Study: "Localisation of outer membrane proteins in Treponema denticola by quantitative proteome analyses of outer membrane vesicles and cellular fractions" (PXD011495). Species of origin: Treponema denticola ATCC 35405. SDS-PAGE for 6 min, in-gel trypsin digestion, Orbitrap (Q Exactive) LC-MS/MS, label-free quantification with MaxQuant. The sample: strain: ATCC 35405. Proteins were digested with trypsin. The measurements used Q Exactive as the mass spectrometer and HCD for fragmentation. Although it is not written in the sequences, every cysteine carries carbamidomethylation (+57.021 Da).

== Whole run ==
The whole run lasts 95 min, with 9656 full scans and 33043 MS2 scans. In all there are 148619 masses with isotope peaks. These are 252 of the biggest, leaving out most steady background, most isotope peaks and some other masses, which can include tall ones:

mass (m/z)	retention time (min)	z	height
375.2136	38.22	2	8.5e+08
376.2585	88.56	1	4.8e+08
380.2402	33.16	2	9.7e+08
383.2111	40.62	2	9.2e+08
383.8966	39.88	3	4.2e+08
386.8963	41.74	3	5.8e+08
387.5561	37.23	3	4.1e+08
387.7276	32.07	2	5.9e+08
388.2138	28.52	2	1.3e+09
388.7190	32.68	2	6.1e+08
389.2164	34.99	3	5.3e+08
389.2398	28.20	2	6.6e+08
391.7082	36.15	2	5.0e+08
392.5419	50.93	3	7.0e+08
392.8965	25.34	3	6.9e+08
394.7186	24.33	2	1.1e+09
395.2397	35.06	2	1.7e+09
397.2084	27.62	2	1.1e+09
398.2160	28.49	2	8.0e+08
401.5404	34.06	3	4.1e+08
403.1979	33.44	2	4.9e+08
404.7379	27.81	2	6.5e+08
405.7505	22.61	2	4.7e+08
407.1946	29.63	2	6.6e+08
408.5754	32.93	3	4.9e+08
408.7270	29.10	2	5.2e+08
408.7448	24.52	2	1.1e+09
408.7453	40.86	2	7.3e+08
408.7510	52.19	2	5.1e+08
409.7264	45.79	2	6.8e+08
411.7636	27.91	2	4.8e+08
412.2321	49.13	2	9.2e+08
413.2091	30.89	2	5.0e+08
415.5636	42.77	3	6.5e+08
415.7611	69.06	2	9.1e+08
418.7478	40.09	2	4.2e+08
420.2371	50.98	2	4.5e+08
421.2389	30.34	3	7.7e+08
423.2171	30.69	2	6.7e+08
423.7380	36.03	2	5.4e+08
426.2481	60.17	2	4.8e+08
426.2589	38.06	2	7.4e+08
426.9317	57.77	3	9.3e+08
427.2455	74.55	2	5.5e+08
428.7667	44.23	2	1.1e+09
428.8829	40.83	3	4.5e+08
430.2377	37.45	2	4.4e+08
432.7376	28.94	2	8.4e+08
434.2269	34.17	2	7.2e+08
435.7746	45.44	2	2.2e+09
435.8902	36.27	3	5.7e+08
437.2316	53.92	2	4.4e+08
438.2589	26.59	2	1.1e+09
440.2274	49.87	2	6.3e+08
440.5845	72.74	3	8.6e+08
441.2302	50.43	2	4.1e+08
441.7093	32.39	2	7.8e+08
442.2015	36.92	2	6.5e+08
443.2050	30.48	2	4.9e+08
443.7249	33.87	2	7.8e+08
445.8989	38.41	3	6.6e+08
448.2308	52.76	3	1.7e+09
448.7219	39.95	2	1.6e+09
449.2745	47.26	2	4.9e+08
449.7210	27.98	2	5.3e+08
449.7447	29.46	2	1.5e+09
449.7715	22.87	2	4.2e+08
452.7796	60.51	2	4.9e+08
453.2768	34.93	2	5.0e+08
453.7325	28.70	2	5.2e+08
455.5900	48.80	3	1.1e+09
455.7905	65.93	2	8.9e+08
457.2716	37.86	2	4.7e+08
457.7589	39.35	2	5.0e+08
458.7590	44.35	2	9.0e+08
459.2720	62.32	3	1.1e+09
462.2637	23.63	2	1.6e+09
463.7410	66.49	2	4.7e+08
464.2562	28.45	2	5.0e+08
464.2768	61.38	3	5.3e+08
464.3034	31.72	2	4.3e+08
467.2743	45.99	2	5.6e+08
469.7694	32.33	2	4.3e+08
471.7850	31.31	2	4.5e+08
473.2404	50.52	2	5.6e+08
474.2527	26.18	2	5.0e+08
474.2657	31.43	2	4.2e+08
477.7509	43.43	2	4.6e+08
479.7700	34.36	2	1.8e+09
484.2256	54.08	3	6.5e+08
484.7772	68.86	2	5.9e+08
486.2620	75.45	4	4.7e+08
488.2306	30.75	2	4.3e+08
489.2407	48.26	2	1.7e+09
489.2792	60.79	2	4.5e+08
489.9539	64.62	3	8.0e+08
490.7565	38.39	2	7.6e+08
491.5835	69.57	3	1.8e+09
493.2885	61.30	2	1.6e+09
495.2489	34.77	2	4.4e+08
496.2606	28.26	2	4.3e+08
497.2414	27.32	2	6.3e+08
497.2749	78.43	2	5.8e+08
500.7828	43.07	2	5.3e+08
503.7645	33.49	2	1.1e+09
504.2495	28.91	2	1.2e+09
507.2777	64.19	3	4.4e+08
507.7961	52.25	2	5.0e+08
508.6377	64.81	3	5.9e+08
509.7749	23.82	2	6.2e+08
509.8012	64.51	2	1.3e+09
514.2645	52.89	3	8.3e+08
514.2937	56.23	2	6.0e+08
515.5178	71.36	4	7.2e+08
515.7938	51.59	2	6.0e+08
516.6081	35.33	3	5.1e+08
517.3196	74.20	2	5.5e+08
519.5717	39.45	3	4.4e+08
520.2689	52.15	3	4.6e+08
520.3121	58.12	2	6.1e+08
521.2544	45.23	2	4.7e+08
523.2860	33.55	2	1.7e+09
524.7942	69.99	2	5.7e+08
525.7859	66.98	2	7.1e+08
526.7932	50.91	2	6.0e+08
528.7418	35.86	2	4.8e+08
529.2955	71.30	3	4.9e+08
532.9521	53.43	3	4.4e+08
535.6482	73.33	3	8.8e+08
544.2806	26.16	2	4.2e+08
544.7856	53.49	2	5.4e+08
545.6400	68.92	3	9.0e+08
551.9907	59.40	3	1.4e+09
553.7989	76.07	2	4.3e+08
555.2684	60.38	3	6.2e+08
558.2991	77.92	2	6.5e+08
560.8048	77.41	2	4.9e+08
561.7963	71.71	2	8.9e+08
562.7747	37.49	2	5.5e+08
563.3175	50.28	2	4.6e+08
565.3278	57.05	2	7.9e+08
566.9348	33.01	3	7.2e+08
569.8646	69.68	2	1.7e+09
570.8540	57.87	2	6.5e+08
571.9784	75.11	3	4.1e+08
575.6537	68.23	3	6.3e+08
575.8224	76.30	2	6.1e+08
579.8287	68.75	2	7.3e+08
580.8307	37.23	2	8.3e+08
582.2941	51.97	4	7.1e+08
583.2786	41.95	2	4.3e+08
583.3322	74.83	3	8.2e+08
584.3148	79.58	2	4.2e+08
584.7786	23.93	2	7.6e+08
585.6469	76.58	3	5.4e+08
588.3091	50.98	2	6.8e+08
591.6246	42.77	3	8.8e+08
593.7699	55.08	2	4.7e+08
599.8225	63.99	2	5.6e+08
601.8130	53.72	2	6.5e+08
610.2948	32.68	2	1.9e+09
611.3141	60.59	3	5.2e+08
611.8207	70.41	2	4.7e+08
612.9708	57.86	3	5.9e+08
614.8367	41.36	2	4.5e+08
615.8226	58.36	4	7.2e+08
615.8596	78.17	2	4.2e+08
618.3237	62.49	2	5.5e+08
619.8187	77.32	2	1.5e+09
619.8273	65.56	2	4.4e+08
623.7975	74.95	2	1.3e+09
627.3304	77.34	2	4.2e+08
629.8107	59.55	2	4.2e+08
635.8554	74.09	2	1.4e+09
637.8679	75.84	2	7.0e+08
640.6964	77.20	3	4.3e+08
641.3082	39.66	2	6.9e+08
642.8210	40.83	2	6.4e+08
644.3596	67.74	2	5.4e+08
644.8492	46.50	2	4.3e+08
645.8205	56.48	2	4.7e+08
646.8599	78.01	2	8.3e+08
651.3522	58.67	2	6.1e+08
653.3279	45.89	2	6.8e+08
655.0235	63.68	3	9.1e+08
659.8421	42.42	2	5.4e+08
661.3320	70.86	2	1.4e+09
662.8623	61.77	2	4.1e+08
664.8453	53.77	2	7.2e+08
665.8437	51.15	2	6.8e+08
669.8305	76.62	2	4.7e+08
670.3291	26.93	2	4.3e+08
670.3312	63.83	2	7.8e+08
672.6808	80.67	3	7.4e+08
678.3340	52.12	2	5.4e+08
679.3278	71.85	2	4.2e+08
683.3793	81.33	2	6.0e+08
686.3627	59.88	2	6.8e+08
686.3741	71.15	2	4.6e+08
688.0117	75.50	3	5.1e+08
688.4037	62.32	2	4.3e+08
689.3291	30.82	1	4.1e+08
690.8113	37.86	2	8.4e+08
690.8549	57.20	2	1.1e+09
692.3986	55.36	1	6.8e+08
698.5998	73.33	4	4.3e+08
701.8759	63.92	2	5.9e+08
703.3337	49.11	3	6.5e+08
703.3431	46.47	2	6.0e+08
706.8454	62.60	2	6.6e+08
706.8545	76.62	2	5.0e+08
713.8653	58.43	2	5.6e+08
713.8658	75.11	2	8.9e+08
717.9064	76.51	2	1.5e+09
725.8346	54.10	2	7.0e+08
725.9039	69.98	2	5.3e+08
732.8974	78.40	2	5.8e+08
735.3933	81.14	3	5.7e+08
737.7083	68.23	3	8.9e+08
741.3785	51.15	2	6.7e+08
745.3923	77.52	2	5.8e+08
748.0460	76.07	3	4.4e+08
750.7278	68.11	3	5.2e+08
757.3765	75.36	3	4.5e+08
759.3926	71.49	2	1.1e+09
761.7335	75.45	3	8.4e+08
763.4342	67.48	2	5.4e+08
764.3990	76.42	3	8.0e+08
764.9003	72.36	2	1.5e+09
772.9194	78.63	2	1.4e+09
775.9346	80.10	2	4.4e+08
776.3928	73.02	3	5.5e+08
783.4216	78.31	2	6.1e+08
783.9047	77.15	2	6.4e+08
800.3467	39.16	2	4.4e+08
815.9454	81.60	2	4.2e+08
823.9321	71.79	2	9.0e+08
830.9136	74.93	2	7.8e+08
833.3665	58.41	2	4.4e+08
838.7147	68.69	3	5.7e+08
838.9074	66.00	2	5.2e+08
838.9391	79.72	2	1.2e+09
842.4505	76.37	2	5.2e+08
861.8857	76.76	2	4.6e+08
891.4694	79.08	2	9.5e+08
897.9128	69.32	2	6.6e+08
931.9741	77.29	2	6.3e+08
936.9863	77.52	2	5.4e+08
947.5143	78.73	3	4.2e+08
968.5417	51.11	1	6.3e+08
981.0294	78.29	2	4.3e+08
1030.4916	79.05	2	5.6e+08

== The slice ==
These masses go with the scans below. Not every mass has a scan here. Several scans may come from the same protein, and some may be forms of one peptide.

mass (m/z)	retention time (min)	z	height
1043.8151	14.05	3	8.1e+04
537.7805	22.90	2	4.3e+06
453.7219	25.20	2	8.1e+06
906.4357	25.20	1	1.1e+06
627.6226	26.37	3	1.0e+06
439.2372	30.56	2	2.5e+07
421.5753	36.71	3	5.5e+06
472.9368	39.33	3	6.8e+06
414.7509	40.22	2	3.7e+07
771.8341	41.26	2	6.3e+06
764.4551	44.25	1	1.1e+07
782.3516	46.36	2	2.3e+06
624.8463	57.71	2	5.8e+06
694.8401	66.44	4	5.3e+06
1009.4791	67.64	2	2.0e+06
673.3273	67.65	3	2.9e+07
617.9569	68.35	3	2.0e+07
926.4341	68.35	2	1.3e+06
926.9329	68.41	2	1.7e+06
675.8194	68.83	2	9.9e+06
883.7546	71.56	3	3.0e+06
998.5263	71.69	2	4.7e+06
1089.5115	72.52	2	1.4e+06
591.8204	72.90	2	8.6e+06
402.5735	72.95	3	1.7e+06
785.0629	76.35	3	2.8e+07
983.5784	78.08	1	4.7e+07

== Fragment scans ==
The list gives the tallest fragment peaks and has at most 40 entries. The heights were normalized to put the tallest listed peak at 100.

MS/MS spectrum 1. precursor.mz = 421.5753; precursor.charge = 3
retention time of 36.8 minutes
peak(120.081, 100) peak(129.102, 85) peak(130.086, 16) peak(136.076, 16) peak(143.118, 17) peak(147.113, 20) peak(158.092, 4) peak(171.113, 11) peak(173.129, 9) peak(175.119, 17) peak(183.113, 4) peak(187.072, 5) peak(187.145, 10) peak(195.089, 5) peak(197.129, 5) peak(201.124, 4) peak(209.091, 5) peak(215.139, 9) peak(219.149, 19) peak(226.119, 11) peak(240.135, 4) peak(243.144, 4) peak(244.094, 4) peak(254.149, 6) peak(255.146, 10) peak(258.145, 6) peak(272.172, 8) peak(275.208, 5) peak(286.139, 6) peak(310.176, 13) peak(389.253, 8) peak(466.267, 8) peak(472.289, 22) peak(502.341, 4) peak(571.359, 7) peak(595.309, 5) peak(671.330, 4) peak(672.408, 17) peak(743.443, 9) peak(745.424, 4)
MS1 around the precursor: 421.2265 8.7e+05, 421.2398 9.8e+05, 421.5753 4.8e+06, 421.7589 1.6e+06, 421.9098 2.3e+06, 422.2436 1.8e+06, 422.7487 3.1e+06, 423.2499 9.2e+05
Top candidate: FKLENELNKK [high]
Peak assignments: 147.113 -> y1, 275.208 -> y2, 502.341 -> y4, 745.424 -> y6, 389.253 -> b3, 129.102 -> y1-H2O, 130.086 -> y1-NH3, 120.081 -> imm F

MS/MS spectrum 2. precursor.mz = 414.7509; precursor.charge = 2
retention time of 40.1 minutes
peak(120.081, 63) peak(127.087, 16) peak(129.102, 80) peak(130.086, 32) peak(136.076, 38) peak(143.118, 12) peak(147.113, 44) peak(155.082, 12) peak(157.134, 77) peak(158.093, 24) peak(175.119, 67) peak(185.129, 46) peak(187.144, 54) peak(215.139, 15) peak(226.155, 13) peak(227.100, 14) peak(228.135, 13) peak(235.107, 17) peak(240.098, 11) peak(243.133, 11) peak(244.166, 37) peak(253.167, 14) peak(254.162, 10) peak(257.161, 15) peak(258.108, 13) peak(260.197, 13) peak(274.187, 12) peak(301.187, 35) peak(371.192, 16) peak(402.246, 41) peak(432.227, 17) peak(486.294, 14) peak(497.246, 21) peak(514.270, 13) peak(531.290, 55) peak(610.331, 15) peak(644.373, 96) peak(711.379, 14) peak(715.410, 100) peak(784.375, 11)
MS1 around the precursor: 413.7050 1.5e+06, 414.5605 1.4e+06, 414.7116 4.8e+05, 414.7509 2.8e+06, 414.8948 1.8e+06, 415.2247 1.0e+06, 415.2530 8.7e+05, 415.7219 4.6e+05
Top candidate: IALEQVR [high]
Peak assignments: 175.119 -> y1, 274.187 -> y2, 402.246 -> y3, 531.290 -> y4, 644.373 -> y5, 715.410 -> y6, 185.129 -> b2, 158.093 -> y1-NH3, 257.161 -> y2-NH3, 157.134 -> a2, 215.139 -> internal-LE-CO, 228.135 -> internal-QV, 240.098 -> internal-EQ-H2O, 243.133 -> internal-LE, 258.108 -> internal-EQ, 371.192 -> internal-LEQ

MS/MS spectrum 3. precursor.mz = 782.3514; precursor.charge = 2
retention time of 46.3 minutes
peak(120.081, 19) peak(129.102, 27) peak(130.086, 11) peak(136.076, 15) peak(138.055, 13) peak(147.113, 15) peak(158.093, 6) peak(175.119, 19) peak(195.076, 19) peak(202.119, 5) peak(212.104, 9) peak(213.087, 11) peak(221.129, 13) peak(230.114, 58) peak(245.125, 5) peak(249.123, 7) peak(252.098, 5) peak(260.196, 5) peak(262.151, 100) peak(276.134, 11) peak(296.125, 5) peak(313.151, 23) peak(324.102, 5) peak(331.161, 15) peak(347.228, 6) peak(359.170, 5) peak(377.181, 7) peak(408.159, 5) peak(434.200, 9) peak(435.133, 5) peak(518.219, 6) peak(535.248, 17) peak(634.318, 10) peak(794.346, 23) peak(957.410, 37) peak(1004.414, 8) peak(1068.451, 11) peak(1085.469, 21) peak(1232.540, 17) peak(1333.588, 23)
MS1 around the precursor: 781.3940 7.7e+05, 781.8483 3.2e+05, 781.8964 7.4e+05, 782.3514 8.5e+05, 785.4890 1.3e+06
Top candidate: TQTFQYCVTGDSR isolated at M+1 [high]
Peak assignments: 175.119 -> y1, 262.151 -> y2, 377.181 -> y3, 434.200 -> y4, 535.248 -> y5, 634.318 -> y6, 794.346 -> y7, 957.410 -> y8, 1085.469 -> y9, 1232.540 -> y10, 1333.588 -> y11, 230.114 -> b2, 331.161 -> b3, 158.093 -> y1-NH3, 245.125 -> y2-NH3, 359.170 -> y3-H2O, 518.219 -> y5-NH3, 1068.451 -> y9-NH3, 212.104 -> b2-H2O, 213.087 -> b2-NH3, 313.151 -> b3-H2O, 202.119 -> a2, 221.129 -> internal-TF-CO, 249.123 -> internal-TF, 276.134 -> internal-FQ, 324.102 -> internal-YC, 120.081 -> imm F, 136.076 -> imm Y

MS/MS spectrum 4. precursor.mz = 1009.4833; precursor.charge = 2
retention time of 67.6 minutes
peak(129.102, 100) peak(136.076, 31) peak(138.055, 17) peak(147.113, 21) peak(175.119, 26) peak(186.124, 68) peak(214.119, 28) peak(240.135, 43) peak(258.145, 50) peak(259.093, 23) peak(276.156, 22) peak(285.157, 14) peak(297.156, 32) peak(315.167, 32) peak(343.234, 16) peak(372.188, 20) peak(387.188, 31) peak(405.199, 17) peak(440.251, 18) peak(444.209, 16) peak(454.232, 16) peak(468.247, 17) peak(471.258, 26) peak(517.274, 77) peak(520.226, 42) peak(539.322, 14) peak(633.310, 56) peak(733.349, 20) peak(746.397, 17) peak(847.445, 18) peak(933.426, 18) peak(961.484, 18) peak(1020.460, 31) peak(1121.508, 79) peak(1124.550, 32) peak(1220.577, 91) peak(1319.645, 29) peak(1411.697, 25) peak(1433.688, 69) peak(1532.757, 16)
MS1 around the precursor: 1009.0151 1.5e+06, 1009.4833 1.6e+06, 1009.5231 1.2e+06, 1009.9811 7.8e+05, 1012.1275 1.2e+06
Top candidate: GKEEYSSIYNTILDEEK [high]
Peak assignments: 147.113 -> y1, 276.156 -> y2, 405.199 -> y3, 520.226 -> y4, 633.310 -> y5, 746.397 -> y6, 847.445 -> y7, 961.484 -> y8, 1124.550 -> y9, 1411.697 -> y12, 186.124 -> b2, 315.167 -> b3, 444.209 -> b4, 129.102 -> y1-H2O, 258.145 -> y2-H2O, 387.188 -> y3-H2O, 297.156 -> b3-H2O, 136.076 -> imm Y

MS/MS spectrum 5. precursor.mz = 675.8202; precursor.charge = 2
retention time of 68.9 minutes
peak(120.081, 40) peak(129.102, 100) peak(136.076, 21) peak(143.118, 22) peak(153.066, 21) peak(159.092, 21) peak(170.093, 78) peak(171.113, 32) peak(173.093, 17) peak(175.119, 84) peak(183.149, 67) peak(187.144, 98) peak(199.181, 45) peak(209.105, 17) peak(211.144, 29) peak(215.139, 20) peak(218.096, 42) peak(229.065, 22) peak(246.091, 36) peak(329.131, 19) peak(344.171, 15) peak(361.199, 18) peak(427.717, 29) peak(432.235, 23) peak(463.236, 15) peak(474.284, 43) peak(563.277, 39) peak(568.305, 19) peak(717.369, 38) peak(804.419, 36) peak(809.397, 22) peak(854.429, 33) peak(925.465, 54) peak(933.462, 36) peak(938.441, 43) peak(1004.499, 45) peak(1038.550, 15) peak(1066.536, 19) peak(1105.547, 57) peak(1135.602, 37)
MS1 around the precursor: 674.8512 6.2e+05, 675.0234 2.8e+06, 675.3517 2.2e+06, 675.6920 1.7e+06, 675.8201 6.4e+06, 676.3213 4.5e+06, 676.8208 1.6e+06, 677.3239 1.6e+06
Top candidate: NMTAEQIMAWR [high]
Peak assignments: 175.119 -> y1, 361.199 -> y2, 432.235 -> y3, 563.277 -> y4, 804.419 -> y6, 933.462 -> y7, 1004.499 -> y8, 1105.547 -> y9, 246.091 -> b2, 344.171 -> y2-NH3, 229.065 -> b2-NH3, 329.131 -> b3-H2O, 218.096 -> a2, 159.092 -> imm W

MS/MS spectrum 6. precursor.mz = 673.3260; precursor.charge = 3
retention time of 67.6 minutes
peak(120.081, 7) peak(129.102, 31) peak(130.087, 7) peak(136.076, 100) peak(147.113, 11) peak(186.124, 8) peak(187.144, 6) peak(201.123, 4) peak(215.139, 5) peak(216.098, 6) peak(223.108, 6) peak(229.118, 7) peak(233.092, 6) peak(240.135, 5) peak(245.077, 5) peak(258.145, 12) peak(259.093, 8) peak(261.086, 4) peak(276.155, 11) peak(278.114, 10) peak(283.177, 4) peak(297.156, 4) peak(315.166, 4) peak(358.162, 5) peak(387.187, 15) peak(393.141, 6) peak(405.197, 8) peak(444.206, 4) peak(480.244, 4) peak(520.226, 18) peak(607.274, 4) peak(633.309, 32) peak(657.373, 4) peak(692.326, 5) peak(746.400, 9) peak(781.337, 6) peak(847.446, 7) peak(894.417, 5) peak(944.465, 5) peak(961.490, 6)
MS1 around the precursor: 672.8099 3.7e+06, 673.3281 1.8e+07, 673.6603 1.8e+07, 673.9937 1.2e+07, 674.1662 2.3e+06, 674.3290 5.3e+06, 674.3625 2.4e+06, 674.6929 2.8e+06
Same neutral mass as scan 4, at another charge and at about the same time. Shared peaks include that scan's y1, y2, y3, y4, y5, y6, y7 and y8.
Top candidate: GKEEYSSIYNTILDEEK [high]
Peak assignments: 147.113 -> y1, 276.155 -> y2, 405.197 -> y3, 520.226 -> y4, 633.309 -> y5, 746.400 -> y6, 847.446 -> y7, 961.490 -> y8, 186.124 -> b2, 315.166 -> b3, 444.206 -> b4, 607.274 -> b5, 781.337 -> b7, 894.417 -> b8, 129.102 -> y1-H2O, 130.087 -> y1-NH3, 258.145 -> y2-H2O, 387.187 -> y3-H2O, 944.465 -> y8-NH3, 297.156 -> b3-H2O, 187.144 -> internal-TI-CO, 201.123 -> internal-SI, 215.139 -> internal-TI, 216.098 -> internal-NT, 229.118 -> internal-LD, 245.077 -> internal-DE, 259.093 -> internal-EE, 278.114 -> internal-YN, 358.162 -> internal-LDE, 136.076 -> imm Y

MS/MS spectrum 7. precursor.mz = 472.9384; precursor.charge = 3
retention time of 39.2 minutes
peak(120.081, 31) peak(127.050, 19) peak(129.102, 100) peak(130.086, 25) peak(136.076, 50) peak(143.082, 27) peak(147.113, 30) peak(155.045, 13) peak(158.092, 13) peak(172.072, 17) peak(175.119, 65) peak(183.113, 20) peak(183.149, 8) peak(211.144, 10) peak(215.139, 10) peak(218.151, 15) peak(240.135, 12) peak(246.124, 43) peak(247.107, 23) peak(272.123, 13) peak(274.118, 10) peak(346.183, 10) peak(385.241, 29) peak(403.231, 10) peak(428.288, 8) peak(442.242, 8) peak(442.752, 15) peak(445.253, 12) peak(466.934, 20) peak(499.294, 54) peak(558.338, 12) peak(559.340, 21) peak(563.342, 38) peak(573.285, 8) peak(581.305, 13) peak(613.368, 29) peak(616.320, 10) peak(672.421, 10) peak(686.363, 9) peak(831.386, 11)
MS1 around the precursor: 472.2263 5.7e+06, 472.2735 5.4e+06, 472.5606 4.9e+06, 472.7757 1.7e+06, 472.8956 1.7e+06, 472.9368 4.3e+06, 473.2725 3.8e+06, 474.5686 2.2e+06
Top candidate: QYKLDRPLVER [high]
Peak assignments: 175.119 -> y1, 403.231 -> y3, 613.368 -> y5, 385.241 -> y6++, 442.752 -> y7++, 499.294 -> y8++, 563.342 -> y9++, 158.092 -> y1-NH3, 274.118 -> b2-H2O, 442.242 -> b7-H2O++, 466.934 -> parent-H2O+++, 136.076 -> imm Y

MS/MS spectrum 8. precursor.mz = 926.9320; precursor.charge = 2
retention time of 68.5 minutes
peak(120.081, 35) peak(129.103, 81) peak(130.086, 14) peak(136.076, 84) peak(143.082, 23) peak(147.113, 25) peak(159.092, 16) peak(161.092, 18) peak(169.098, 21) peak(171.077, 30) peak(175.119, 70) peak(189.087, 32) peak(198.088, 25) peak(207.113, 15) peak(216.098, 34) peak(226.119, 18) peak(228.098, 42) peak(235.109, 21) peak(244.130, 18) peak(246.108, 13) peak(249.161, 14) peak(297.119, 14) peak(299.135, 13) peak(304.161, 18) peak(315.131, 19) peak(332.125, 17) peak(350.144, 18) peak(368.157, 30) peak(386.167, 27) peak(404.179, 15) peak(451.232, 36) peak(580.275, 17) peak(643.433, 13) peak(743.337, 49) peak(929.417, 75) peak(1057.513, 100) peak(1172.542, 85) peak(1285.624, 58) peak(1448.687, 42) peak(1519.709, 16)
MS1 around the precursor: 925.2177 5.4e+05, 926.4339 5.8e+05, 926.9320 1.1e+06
Top candidate: STGSAYLDKWYEFER isolated at M+1 [high]
Peak assignments: 175.119 -> y1, 304.161 -> y2, 451.232 -> y3, 580.275 -> y4, 743.337 -> y5, 929.417 -> y6, 1057.513 -> y7, 1172.542 -> y8, 1285.624 -> y9, 1448.687 -> y10, 189.087 -> b2, 246.108 -> b3, 404.179 -> b5, 171.077 -> b2-H2O, 228.098 -> b3-H2O, 315.131 -> b4-H2O, 386.167 -> b5-H2O, 161.092 -> a2, 198.088 -> internal-GSA-H2O, 207.113 -> internal-AY-CO, 216.098 -> internal-GSA, 235.109 -> internal-AY, 244.130 -> internal-DK, 120.081 -> imm F, 136.076 -> imm Y, 159.092 -> imm W

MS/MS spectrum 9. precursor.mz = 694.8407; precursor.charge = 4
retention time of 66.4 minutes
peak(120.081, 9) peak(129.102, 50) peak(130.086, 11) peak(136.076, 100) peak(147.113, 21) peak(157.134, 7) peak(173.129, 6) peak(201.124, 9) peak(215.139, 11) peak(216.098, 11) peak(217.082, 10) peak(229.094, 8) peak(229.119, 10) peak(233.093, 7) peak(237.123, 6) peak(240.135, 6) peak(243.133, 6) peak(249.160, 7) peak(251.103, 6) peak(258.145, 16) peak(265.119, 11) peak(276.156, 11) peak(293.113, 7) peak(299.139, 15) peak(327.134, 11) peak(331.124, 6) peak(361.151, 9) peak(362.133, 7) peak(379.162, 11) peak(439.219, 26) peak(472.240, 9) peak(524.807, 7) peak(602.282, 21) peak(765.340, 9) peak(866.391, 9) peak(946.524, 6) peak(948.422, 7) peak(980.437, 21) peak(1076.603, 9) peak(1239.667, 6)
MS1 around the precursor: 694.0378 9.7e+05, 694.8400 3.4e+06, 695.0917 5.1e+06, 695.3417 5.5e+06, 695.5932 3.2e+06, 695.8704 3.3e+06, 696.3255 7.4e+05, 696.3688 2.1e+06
Top candidate: KLDDKYSLLYSENNINTYYYEK [fairly high]
Peak assignments: 147.113 -> y1, 276.156 -> y2, 439.219 -> y3, 602.282 -> y4, 765.340 -> y5, 866.391 -> y6, 980.437 -> y7, 472.240 -> b4, 1076.603 -> b9, 1239.667 -> b10, 129.102 -> y1-H2O, 130.086 -> y1-NH3, 258.145 -> y2-H2O, 173.129 -> internal-SL-CO, 201.124 -> internal-SL, 216.098 -> internal-NT, 217.082 -> internal-SE, 229.094 -> internal-NN, 229.119 -> internal-LD, 233.093 -> internal-YS-H2O, 237.123 -> internal-TY-CO, 251.103 -> internal-YS, 265.119 -> internal-TY, 293.113 -> internal-YE, 299.139 -> internal-YY-CO, 327.134 -> internal-YY, 331.124 -> internal-SEN, 361.151 -> internal-NTY-H2O, 379.162 -> internal-NTY, 136.076 -> imm Y

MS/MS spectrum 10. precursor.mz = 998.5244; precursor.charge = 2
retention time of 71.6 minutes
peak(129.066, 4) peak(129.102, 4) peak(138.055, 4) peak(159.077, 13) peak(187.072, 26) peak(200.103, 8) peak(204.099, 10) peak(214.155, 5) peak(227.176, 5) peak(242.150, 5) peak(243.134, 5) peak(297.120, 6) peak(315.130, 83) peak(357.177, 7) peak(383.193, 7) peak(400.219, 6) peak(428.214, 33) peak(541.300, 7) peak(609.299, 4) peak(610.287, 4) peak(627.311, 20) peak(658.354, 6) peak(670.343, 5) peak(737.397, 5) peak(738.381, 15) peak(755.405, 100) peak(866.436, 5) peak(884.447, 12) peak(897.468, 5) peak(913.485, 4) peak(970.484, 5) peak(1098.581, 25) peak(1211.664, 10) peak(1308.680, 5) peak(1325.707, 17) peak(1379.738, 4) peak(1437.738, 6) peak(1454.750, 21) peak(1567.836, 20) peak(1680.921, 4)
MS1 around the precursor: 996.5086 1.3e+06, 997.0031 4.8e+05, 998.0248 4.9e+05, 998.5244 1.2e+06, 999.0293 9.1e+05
Top candidate: DAQILENLTLEPPREEK isolated at M+1 [high]
Peak assignments: 658.354 -> y5, 755.405 -> y6, 884.447 -> y7, 1098.581 -> y9, 1211.664 -> y10, 1325.707 -> y11, 1454.750 -> y12, 1567.836 -> y13, 1680.921 -> y14, 187.072 -> b2, 315.130 -> b3, 428.214 -> b4, 541.300 -> b5, 670.343 -> b6, 897.468 -> b8, 129.102 -> y1-H2O, 737.397 -> y6-H2O, 738.381 -> y6-NH3, 866.436 -> y7-H2O, 1308.680 -> y11-NH3, 297.120 -> b3-H2O, 159.077 -> a2, 400.219 -> a4, 200.103 -> internal-AQ, 214.155 -> internal-QI-CO, 227.176 -> internal-IL, 242.150 -> internal-QI, 243.134 -> internal-LE, 357.177 -> internal-LEN, 609.299 -> internal-PPREE

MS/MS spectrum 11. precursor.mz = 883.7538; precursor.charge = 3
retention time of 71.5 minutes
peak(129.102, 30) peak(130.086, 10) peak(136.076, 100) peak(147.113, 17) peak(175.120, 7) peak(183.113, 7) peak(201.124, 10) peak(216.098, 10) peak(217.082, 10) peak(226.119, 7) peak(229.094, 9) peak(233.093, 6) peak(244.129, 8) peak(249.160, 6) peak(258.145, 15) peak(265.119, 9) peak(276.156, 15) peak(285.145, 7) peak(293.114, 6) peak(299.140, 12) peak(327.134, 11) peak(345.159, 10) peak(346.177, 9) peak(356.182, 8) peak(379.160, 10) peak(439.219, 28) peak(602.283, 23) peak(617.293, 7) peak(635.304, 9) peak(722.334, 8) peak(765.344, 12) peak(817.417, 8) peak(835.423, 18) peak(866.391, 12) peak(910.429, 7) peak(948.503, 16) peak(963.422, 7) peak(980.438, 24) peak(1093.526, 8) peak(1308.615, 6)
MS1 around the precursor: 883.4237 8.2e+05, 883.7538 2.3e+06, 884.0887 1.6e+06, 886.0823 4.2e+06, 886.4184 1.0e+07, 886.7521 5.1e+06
Top candidate: LDDKYSLLYSENNINTYYYEK isolated at M+1 [high]
Peak assignments: 147.113 -> y1, 276.156 -> y2, 439.219 -> y3, 602.283 -> y4, 765.344 -> y5, 866.391 -> y6, 980.438 -> y7, 1093.526 -> y8, 635.304 -> b5, 722.334 -> b6, 835.423 -> b7, 948.503 -> b8, 129.102 -> y1-H2O, 130.086 -> y1-NH3, 258.145 -> y2-H2O, 617.293 -> b5-H2O, 817.417 -> b7-H2O, 201.124 -> a2, 216.098 -> internal-NT, 217.082 -> internal-SE, 229.094 -> internal-NN, 244.129 -> internal-DK, 265.119 -> internal-TY, 293.114 -> internal-YE, 299.140 -> internal-YY-CO, 327.134 -> internal-YY, 379.160 -> internal-NTY, 136.076 -> imm Y

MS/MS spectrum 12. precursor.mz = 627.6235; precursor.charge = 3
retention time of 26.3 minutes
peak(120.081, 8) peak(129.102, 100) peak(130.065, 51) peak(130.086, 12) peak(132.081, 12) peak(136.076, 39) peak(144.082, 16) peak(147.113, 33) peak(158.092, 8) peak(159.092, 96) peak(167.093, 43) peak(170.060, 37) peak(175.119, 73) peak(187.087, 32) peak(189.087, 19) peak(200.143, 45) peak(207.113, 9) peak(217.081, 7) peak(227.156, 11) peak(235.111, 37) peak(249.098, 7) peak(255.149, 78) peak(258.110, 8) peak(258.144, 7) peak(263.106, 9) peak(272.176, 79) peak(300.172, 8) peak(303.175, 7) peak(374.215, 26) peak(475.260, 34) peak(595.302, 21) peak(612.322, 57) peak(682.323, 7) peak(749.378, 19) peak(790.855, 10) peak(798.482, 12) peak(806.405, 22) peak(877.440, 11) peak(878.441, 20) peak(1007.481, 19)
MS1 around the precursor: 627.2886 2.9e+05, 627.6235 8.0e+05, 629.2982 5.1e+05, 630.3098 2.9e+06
Top candidate: unidentified

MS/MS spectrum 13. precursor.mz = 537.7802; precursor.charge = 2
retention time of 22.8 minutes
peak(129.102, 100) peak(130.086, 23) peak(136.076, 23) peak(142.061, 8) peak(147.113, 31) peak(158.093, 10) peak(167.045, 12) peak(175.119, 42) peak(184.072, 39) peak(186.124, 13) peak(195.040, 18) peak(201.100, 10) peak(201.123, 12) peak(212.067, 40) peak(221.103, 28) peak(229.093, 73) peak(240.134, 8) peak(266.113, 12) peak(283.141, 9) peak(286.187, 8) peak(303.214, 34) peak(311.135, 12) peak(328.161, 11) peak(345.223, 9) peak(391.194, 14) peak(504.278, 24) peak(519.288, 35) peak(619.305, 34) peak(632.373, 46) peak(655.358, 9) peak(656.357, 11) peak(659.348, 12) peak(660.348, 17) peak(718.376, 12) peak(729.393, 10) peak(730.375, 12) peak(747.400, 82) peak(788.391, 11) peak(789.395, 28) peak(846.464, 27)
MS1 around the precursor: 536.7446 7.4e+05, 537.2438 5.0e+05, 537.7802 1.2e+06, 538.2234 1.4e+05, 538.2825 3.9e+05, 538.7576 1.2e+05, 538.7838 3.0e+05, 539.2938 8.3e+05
Top candidate: NNVDITDRK [high]
Peak assignments: 147.113 -> y1, 303.214 -> y2, 519.288 -> y4, 632.373 -> y5, 747.400 -> y6, 846.464 -> y7, 229.093 -> b2, 328.161 -> b3, 129.102 -> y1-H2O, 130.086 -> y1-NH3, 286.187 -> y2-NH3, 729.393 -> y6-H2O, 730.375 -> y6-NH3, 212.067 -> b2-NH3, 311.135 -> b3-NH3, 201.100 -> a2

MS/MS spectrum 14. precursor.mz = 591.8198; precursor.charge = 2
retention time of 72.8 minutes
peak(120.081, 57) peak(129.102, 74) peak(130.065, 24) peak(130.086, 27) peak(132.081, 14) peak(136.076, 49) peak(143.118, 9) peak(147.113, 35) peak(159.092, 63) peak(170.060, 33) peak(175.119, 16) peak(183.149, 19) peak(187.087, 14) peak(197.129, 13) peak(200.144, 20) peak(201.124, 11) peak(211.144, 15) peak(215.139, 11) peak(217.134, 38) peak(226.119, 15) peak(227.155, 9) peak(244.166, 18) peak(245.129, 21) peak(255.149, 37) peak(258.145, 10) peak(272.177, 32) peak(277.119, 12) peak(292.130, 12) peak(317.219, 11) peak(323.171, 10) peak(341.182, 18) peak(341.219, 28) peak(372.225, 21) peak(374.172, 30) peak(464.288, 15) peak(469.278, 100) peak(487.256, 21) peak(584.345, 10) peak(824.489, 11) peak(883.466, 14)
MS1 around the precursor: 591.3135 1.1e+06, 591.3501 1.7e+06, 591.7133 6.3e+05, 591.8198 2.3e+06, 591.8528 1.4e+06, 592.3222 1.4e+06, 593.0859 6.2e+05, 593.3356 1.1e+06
Top candidate: WLYQQFGIK [high]
Peak assignments: 147.113 -> y1, 317.219 -> y3, 464.288 -> y4, 883.466 -> y7, 129.102 -> y1-H2O, 130.086 -> y1-NH3, 272.177 -> a2, 120.081 -> imm F, 136.076 -> imm Y, 159.092 -> imm W
Probably mixed in: IPFEILPPQK (2+, m/z 591.35): 211.144 -> b2, 372.225 -> y3, 469.278 -> y4, 487.256 -> b4, 824.489 -> y7

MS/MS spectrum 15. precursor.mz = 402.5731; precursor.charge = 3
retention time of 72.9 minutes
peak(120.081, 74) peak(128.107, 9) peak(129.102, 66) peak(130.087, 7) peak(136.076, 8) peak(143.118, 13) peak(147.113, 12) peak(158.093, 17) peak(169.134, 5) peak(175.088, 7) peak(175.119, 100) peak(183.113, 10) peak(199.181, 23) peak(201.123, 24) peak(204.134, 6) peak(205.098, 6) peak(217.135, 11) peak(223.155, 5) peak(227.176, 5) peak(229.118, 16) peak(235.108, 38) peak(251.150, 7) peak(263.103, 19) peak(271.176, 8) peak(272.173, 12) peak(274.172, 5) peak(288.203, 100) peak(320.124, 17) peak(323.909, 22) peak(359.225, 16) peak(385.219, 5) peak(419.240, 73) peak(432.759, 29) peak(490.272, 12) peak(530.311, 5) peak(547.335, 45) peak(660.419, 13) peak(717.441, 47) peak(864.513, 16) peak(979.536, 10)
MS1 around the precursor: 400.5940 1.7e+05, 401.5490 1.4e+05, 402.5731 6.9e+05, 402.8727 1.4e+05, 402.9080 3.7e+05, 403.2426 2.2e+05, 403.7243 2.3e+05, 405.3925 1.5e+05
Top candidate: ILDFGIKPFR [high]
Peak assignments: 175.119 -> y1, 419.240 -> y3, 547.335 -> y4, 274.172 -> y4++, 660.419 -> y5, 717.441 -> y6, 359.225 -> y6++, 864.513 -> y7, 432.759 -> y7++, 979.536 -> y8, 490.272 -> y8++, 227.176 -> b2, 158.093 -> y1-NH3, 530.311 -> y4-NH3, 199.181 -> a2, 201.123 -> internal-LD-CO, 205.098 -> internal-FG, 229.118 -> internal-LD, 235.108 -> internal-DF-CO, 263.103 -> internal-DF, 320.124 -> internal-DFG, 120.081 -> imm F

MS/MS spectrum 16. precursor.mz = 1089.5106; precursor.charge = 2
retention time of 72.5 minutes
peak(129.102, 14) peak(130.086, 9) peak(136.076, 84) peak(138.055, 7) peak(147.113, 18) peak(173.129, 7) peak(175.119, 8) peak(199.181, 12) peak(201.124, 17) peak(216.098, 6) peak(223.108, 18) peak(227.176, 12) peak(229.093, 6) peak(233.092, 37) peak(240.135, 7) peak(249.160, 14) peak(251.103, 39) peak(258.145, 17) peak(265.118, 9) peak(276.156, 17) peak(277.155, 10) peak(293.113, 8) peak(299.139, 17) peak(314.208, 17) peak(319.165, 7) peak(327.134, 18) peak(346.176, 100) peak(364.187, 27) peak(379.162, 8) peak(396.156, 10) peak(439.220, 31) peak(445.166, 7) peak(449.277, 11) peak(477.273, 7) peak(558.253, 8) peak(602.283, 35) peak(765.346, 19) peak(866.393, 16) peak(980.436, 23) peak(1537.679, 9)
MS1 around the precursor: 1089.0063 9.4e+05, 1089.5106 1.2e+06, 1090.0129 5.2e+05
Top candidate: YSLLYSENNINTYYYEK isolated at M+1 [high]
Peak assignments: 147.113 -> y1, 276.156 -> y2, 439.220 -> y3, 602.283 -> y4, 765.346 -> y5, 866.393 -> y6, 980.436 -> y7, 1537.679 -> y12, 251.103 -> b2, 364.187 -> b3, 477.273 -> b4, 129.102 -> y1-H2O, 130.086 -> y1-NH3, 258.145 -> y2-H2O, 233.092 -> b2-H2O, 346.176 -> b3-H2O, 223.108 -> a2, 449.277 -> a4, 173.129 -> internal-SL-CO, 199.181 -> internal-LL-CO, 201.124 -> internal-SL, 216.098 -> internal-NT, 227.176 -> internal-LL, 229.093 -> internal-NN, 249.160 -> internal-LY-CO, 265.118 -> internal-TY, 277.155 -> internal-LY, 293.113 -> internal-YE, 299.139 -> internal-YY-CO, 314.208 -> internal-SLL, 327.134 -> internal-YY, 379.162 -> internal-NTY, 445.166 -> internal-SENN, 136.076 -> imm Y

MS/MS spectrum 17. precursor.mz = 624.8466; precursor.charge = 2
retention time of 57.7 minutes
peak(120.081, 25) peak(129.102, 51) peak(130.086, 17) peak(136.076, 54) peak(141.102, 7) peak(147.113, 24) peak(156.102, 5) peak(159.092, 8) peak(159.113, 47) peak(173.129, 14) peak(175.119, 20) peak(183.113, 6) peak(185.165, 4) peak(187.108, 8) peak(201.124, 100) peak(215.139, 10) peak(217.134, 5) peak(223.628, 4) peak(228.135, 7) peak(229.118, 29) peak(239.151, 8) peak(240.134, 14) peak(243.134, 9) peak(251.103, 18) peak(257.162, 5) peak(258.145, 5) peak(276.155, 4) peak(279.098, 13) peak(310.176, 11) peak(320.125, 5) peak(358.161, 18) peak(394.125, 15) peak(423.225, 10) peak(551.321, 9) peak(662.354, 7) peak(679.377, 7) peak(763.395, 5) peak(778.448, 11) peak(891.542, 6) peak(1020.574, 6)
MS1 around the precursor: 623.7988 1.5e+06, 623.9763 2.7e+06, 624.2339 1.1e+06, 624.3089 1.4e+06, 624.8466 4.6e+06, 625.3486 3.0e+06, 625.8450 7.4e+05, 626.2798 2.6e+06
Top candidate: DIELVQKFEK [high]
Peak assignments: 147.113 -> y1, 276.155 -> y2, 423.225 -> y3, 551.321 -> y4, 679.377 -> y5, 778.448 -> y6, 1020.574 -> y8, 229.118 -> b2, 358.161 -> b3, 129.102 -> y1-H2O, 130.086 -> y1-NH3, 258.145 -> y2-H2O, 662.354 -> y5-NH3, 201.124 -> a2, 215.139 -> internal-IE-CO, 228.135 -> internal-VQ, 243.134 -> internal-IE, 257.162 -> internal-QK, 120.081 -> imm F

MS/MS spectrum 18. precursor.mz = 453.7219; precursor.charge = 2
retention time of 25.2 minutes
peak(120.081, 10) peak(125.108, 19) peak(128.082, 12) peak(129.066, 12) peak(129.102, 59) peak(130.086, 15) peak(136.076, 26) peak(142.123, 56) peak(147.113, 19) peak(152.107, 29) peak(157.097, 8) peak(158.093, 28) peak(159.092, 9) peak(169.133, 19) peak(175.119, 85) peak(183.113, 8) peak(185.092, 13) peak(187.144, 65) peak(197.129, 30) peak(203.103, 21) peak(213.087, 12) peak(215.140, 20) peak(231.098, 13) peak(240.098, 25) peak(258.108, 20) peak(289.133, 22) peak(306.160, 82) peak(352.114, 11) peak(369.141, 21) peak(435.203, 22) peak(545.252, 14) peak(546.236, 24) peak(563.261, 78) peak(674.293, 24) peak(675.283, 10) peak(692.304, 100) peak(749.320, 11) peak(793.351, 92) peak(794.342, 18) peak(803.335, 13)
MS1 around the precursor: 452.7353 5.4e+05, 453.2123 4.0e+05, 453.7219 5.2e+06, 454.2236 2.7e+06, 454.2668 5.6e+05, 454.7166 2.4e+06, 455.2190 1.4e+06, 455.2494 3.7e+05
Top candidate: LTEQEMR [high]
Peak assignments: 175.119 -> y1, 306.160 -> y2, 435.203 -> y3, 563.261 -> y4, 692.304 -> y5, 793.351 -> y6, 215.140 -> b2, 158.093 -> y1-NH3, 289.133 -> y2-NH3, 545.252 -> y4-H2O, 546.236 -> y4-NH3, 674.293 -> y5-H2O, 675.283 -> y5-NH3, 197.129 -> b2-H2O, 187.144 -> a2, 203.103 -> internal-TE-CO, 213.087 -> internal-TE-H2O, 231.098 -> internal-TE, 240.098 -> internal-EQ-H2O, 258.108 -> internal-EQ

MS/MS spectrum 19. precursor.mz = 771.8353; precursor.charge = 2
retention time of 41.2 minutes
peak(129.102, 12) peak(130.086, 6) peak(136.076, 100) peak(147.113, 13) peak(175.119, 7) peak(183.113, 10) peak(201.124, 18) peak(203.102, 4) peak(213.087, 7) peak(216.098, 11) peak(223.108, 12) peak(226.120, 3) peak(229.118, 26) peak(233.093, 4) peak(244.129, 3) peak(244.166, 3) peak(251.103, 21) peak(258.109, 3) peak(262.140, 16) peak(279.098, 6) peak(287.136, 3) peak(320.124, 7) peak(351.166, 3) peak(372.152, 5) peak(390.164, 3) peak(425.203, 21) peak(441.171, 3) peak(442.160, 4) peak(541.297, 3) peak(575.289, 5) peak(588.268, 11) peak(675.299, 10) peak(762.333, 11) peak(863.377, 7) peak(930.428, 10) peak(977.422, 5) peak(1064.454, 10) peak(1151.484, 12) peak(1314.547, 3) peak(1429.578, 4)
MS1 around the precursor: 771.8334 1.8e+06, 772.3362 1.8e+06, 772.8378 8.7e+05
Top candidate: IDYSSNTSSYYDK [high]
Peak assignments: 147.113 -> y1, 262.140 -> y2, 425.203 -> y3, 588.268 -> y4, 675.299 -> y5, 762.333 -> y6, 863.377 -> y7, 977.422 -> y8, 1064.454 -> y9, 1151.484 -> y10, 1314.547 -> y11, 1429.578 -> y12, 229.118 -> b2, 129.102 -> y1-H2O, 130.086 -> y1-NH3, 244.129 -> y2-H2O, 201.124 -> a2, 216.098 -> internal-NT, 223.108 -> internal-YS-CO, 233.093 -> internal-YS-H2O, 251.103 -> internal-YS, 279.098 -> internal-DY, 390.164 -> internal-SSNT, 442.160 -> internal-YYD, 136.076 -> imm Y

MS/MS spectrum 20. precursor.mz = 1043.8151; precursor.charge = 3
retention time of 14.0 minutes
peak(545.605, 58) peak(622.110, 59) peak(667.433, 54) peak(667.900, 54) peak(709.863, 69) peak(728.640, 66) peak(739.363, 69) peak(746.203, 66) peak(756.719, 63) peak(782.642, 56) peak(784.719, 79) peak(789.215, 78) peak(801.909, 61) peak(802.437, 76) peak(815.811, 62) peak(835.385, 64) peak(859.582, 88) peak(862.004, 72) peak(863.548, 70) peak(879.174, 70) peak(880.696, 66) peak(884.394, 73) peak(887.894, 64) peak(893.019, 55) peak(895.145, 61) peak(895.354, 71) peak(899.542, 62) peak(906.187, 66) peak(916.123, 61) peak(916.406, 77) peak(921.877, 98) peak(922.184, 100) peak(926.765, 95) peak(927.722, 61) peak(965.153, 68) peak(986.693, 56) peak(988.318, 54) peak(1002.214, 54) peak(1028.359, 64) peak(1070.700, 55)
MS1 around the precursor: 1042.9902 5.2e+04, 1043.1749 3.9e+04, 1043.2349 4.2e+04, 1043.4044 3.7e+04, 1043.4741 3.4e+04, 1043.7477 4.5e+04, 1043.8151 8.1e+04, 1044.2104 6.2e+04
Top candidate: no peptide assigned

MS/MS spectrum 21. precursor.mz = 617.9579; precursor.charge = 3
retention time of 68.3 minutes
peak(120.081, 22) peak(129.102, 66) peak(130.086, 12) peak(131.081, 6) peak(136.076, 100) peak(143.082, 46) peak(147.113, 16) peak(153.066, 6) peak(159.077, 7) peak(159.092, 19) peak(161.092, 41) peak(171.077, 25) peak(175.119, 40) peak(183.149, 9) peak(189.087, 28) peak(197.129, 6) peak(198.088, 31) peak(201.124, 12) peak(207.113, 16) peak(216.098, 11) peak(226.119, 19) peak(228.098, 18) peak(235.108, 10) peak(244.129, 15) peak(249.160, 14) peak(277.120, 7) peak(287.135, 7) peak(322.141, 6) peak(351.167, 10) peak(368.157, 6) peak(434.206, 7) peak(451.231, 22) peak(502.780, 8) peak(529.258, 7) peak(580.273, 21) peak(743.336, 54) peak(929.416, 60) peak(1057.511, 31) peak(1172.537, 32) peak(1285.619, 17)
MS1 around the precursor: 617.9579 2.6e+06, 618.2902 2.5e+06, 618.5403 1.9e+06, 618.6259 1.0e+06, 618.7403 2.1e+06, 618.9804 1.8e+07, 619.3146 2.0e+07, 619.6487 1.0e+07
Top candidate: STGSAYLDKWYEFER [high]
Peak assignments: 175.119 -> y1, 451.231 -> y3, 226.119 -> y3++, 580.273 -> y4, 743.336 -> y5, 929.416 -> y6, 1057.511 -> y7, 529.258 -> y7++, 1172.537 -> y8, 1285.619 -> y9, 189.087 -> b2, 287.135 -> y2-NH3, 434.206 -> y3-NH3, 171.077 -> b2-H2O, 228.098 -> b3-H2O, 161.092 -> a2, 131.081 -> internal-TG-CO, 159.077 -> internal-TG, 198.088 -> internal-GSA-H2O, 207.113 -> internal-AY-CO, 216.098 -> internal-GSA, 235.108 -> internal-AY, 244.129 -> internal-DK, 277.120 -> internal-EF, 322.141 -> internal-SAY, 120.081 -> imm F, 136.076 -> imm Y, 159.092 -> imm W

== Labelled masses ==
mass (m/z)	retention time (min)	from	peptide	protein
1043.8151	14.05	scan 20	unassigned	-
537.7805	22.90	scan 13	NNVDITDRK	DUF4412 domain-containing protein (Q73N73)
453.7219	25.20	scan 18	LTEQEMR	TIR domain-containing protein (Q73M91)
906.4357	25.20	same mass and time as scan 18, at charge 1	LTEQEMR	TIR domain-containing protein (Q73M91)
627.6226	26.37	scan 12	unassigned	-
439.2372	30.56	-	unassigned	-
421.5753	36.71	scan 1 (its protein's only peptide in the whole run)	FKLENELNKK	ABC transporter, ATP-binding protein (Q73PU4) (rests on one peptide)
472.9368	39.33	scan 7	QYKLDRPLVER	Oligopeptide/dipeptide ABC transporter, permease protein (Q73NS9)
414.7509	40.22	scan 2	IALEQVR	DUF2764 family protein (Q73MX6)
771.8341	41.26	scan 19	IDYSSNTSSYYDK	DUF4412 domain-containing protein (Q73N73)
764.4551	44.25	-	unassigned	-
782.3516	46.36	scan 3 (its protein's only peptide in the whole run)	TQTFQYCVTGDSR isolated at M+1	tdeIIIM (rests on one peptide)
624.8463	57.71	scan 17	DIELVQKFEK	TIR domain-containing protein (Q73M91)
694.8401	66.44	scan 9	KLDDKYSLLYSENNINTYYYEK	TIR domain-containing protein (Q73M91)
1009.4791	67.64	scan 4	GKEEYSSIYNTILDEEK	DUF2764 family protein (Q73MX6)
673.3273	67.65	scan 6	GKEEYSSIYNTILDEEK	DUF2764 family protein (Q73MX6)
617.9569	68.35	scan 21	STGSAYLDKWYEFER	DUF2764 family protein (Q73MX6)
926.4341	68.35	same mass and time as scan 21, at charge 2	STGSAYLDKWYEFER	DUF2764 family protein (Q73MX6)
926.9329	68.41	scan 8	STGSAYLDKWYEFER isolated at M+1	DUF2764 family protein (Q73MX6)
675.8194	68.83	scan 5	NMTAEQIMAWR	Oligopeptide/dipeptide ABC transporter, permease protein (Q73NS9)
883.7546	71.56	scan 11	LDDKYSLLYSENNINTYYYEK isolated at M+1	TIR domain-containing protein (Q73M91)
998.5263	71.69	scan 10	DAQILENLTLEPPREEK isolated at M+1	DUF2764 family protein (Q73MX6)
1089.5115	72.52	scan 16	YSLLYSENNINTYYYEK isolated at M+1	TIR domain-containing protein (Q73M91)
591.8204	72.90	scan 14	WLYQQFGIK	TIR domain-containing protein (Q73M91)
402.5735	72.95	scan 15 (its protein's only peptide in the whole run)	ILDFGIKPFR	Bleomycin resistance protein (Q73LT8) (rests on one peptide)
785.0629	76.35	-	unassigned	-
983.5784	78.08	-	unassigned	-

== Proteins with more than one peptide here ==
- Scans 2, 4, 6, 8, 10 and 21: 4 peptides of DUF2764 family protein (TDE_1380, Q73MX6). These scans cover residues 39-70, 74-80 and 167-183 of its 183 residues.
- Scans 5 and 7: 2 peptides of Oligopeptide/dipeptide ABC transporter, permease protein (TDE_1073, Q73NS9). These scans cover residues 53-63 and 73-83 of its 346 residues.
- Scans 9, 11, 14, 16, 17 and 18: 6 peptides of TIR domain-containing protein (TDE_1618, Q73M91). These scans cover residues 78-96, 113-134 and 201-207 of its 278 residues.
- Scans 13 and 19: 2 peptides of DUF4412 domain-containing protein (TDE_1282, Q73N73). These scans cover residues 101-113 and 120-128 of its 196 residues.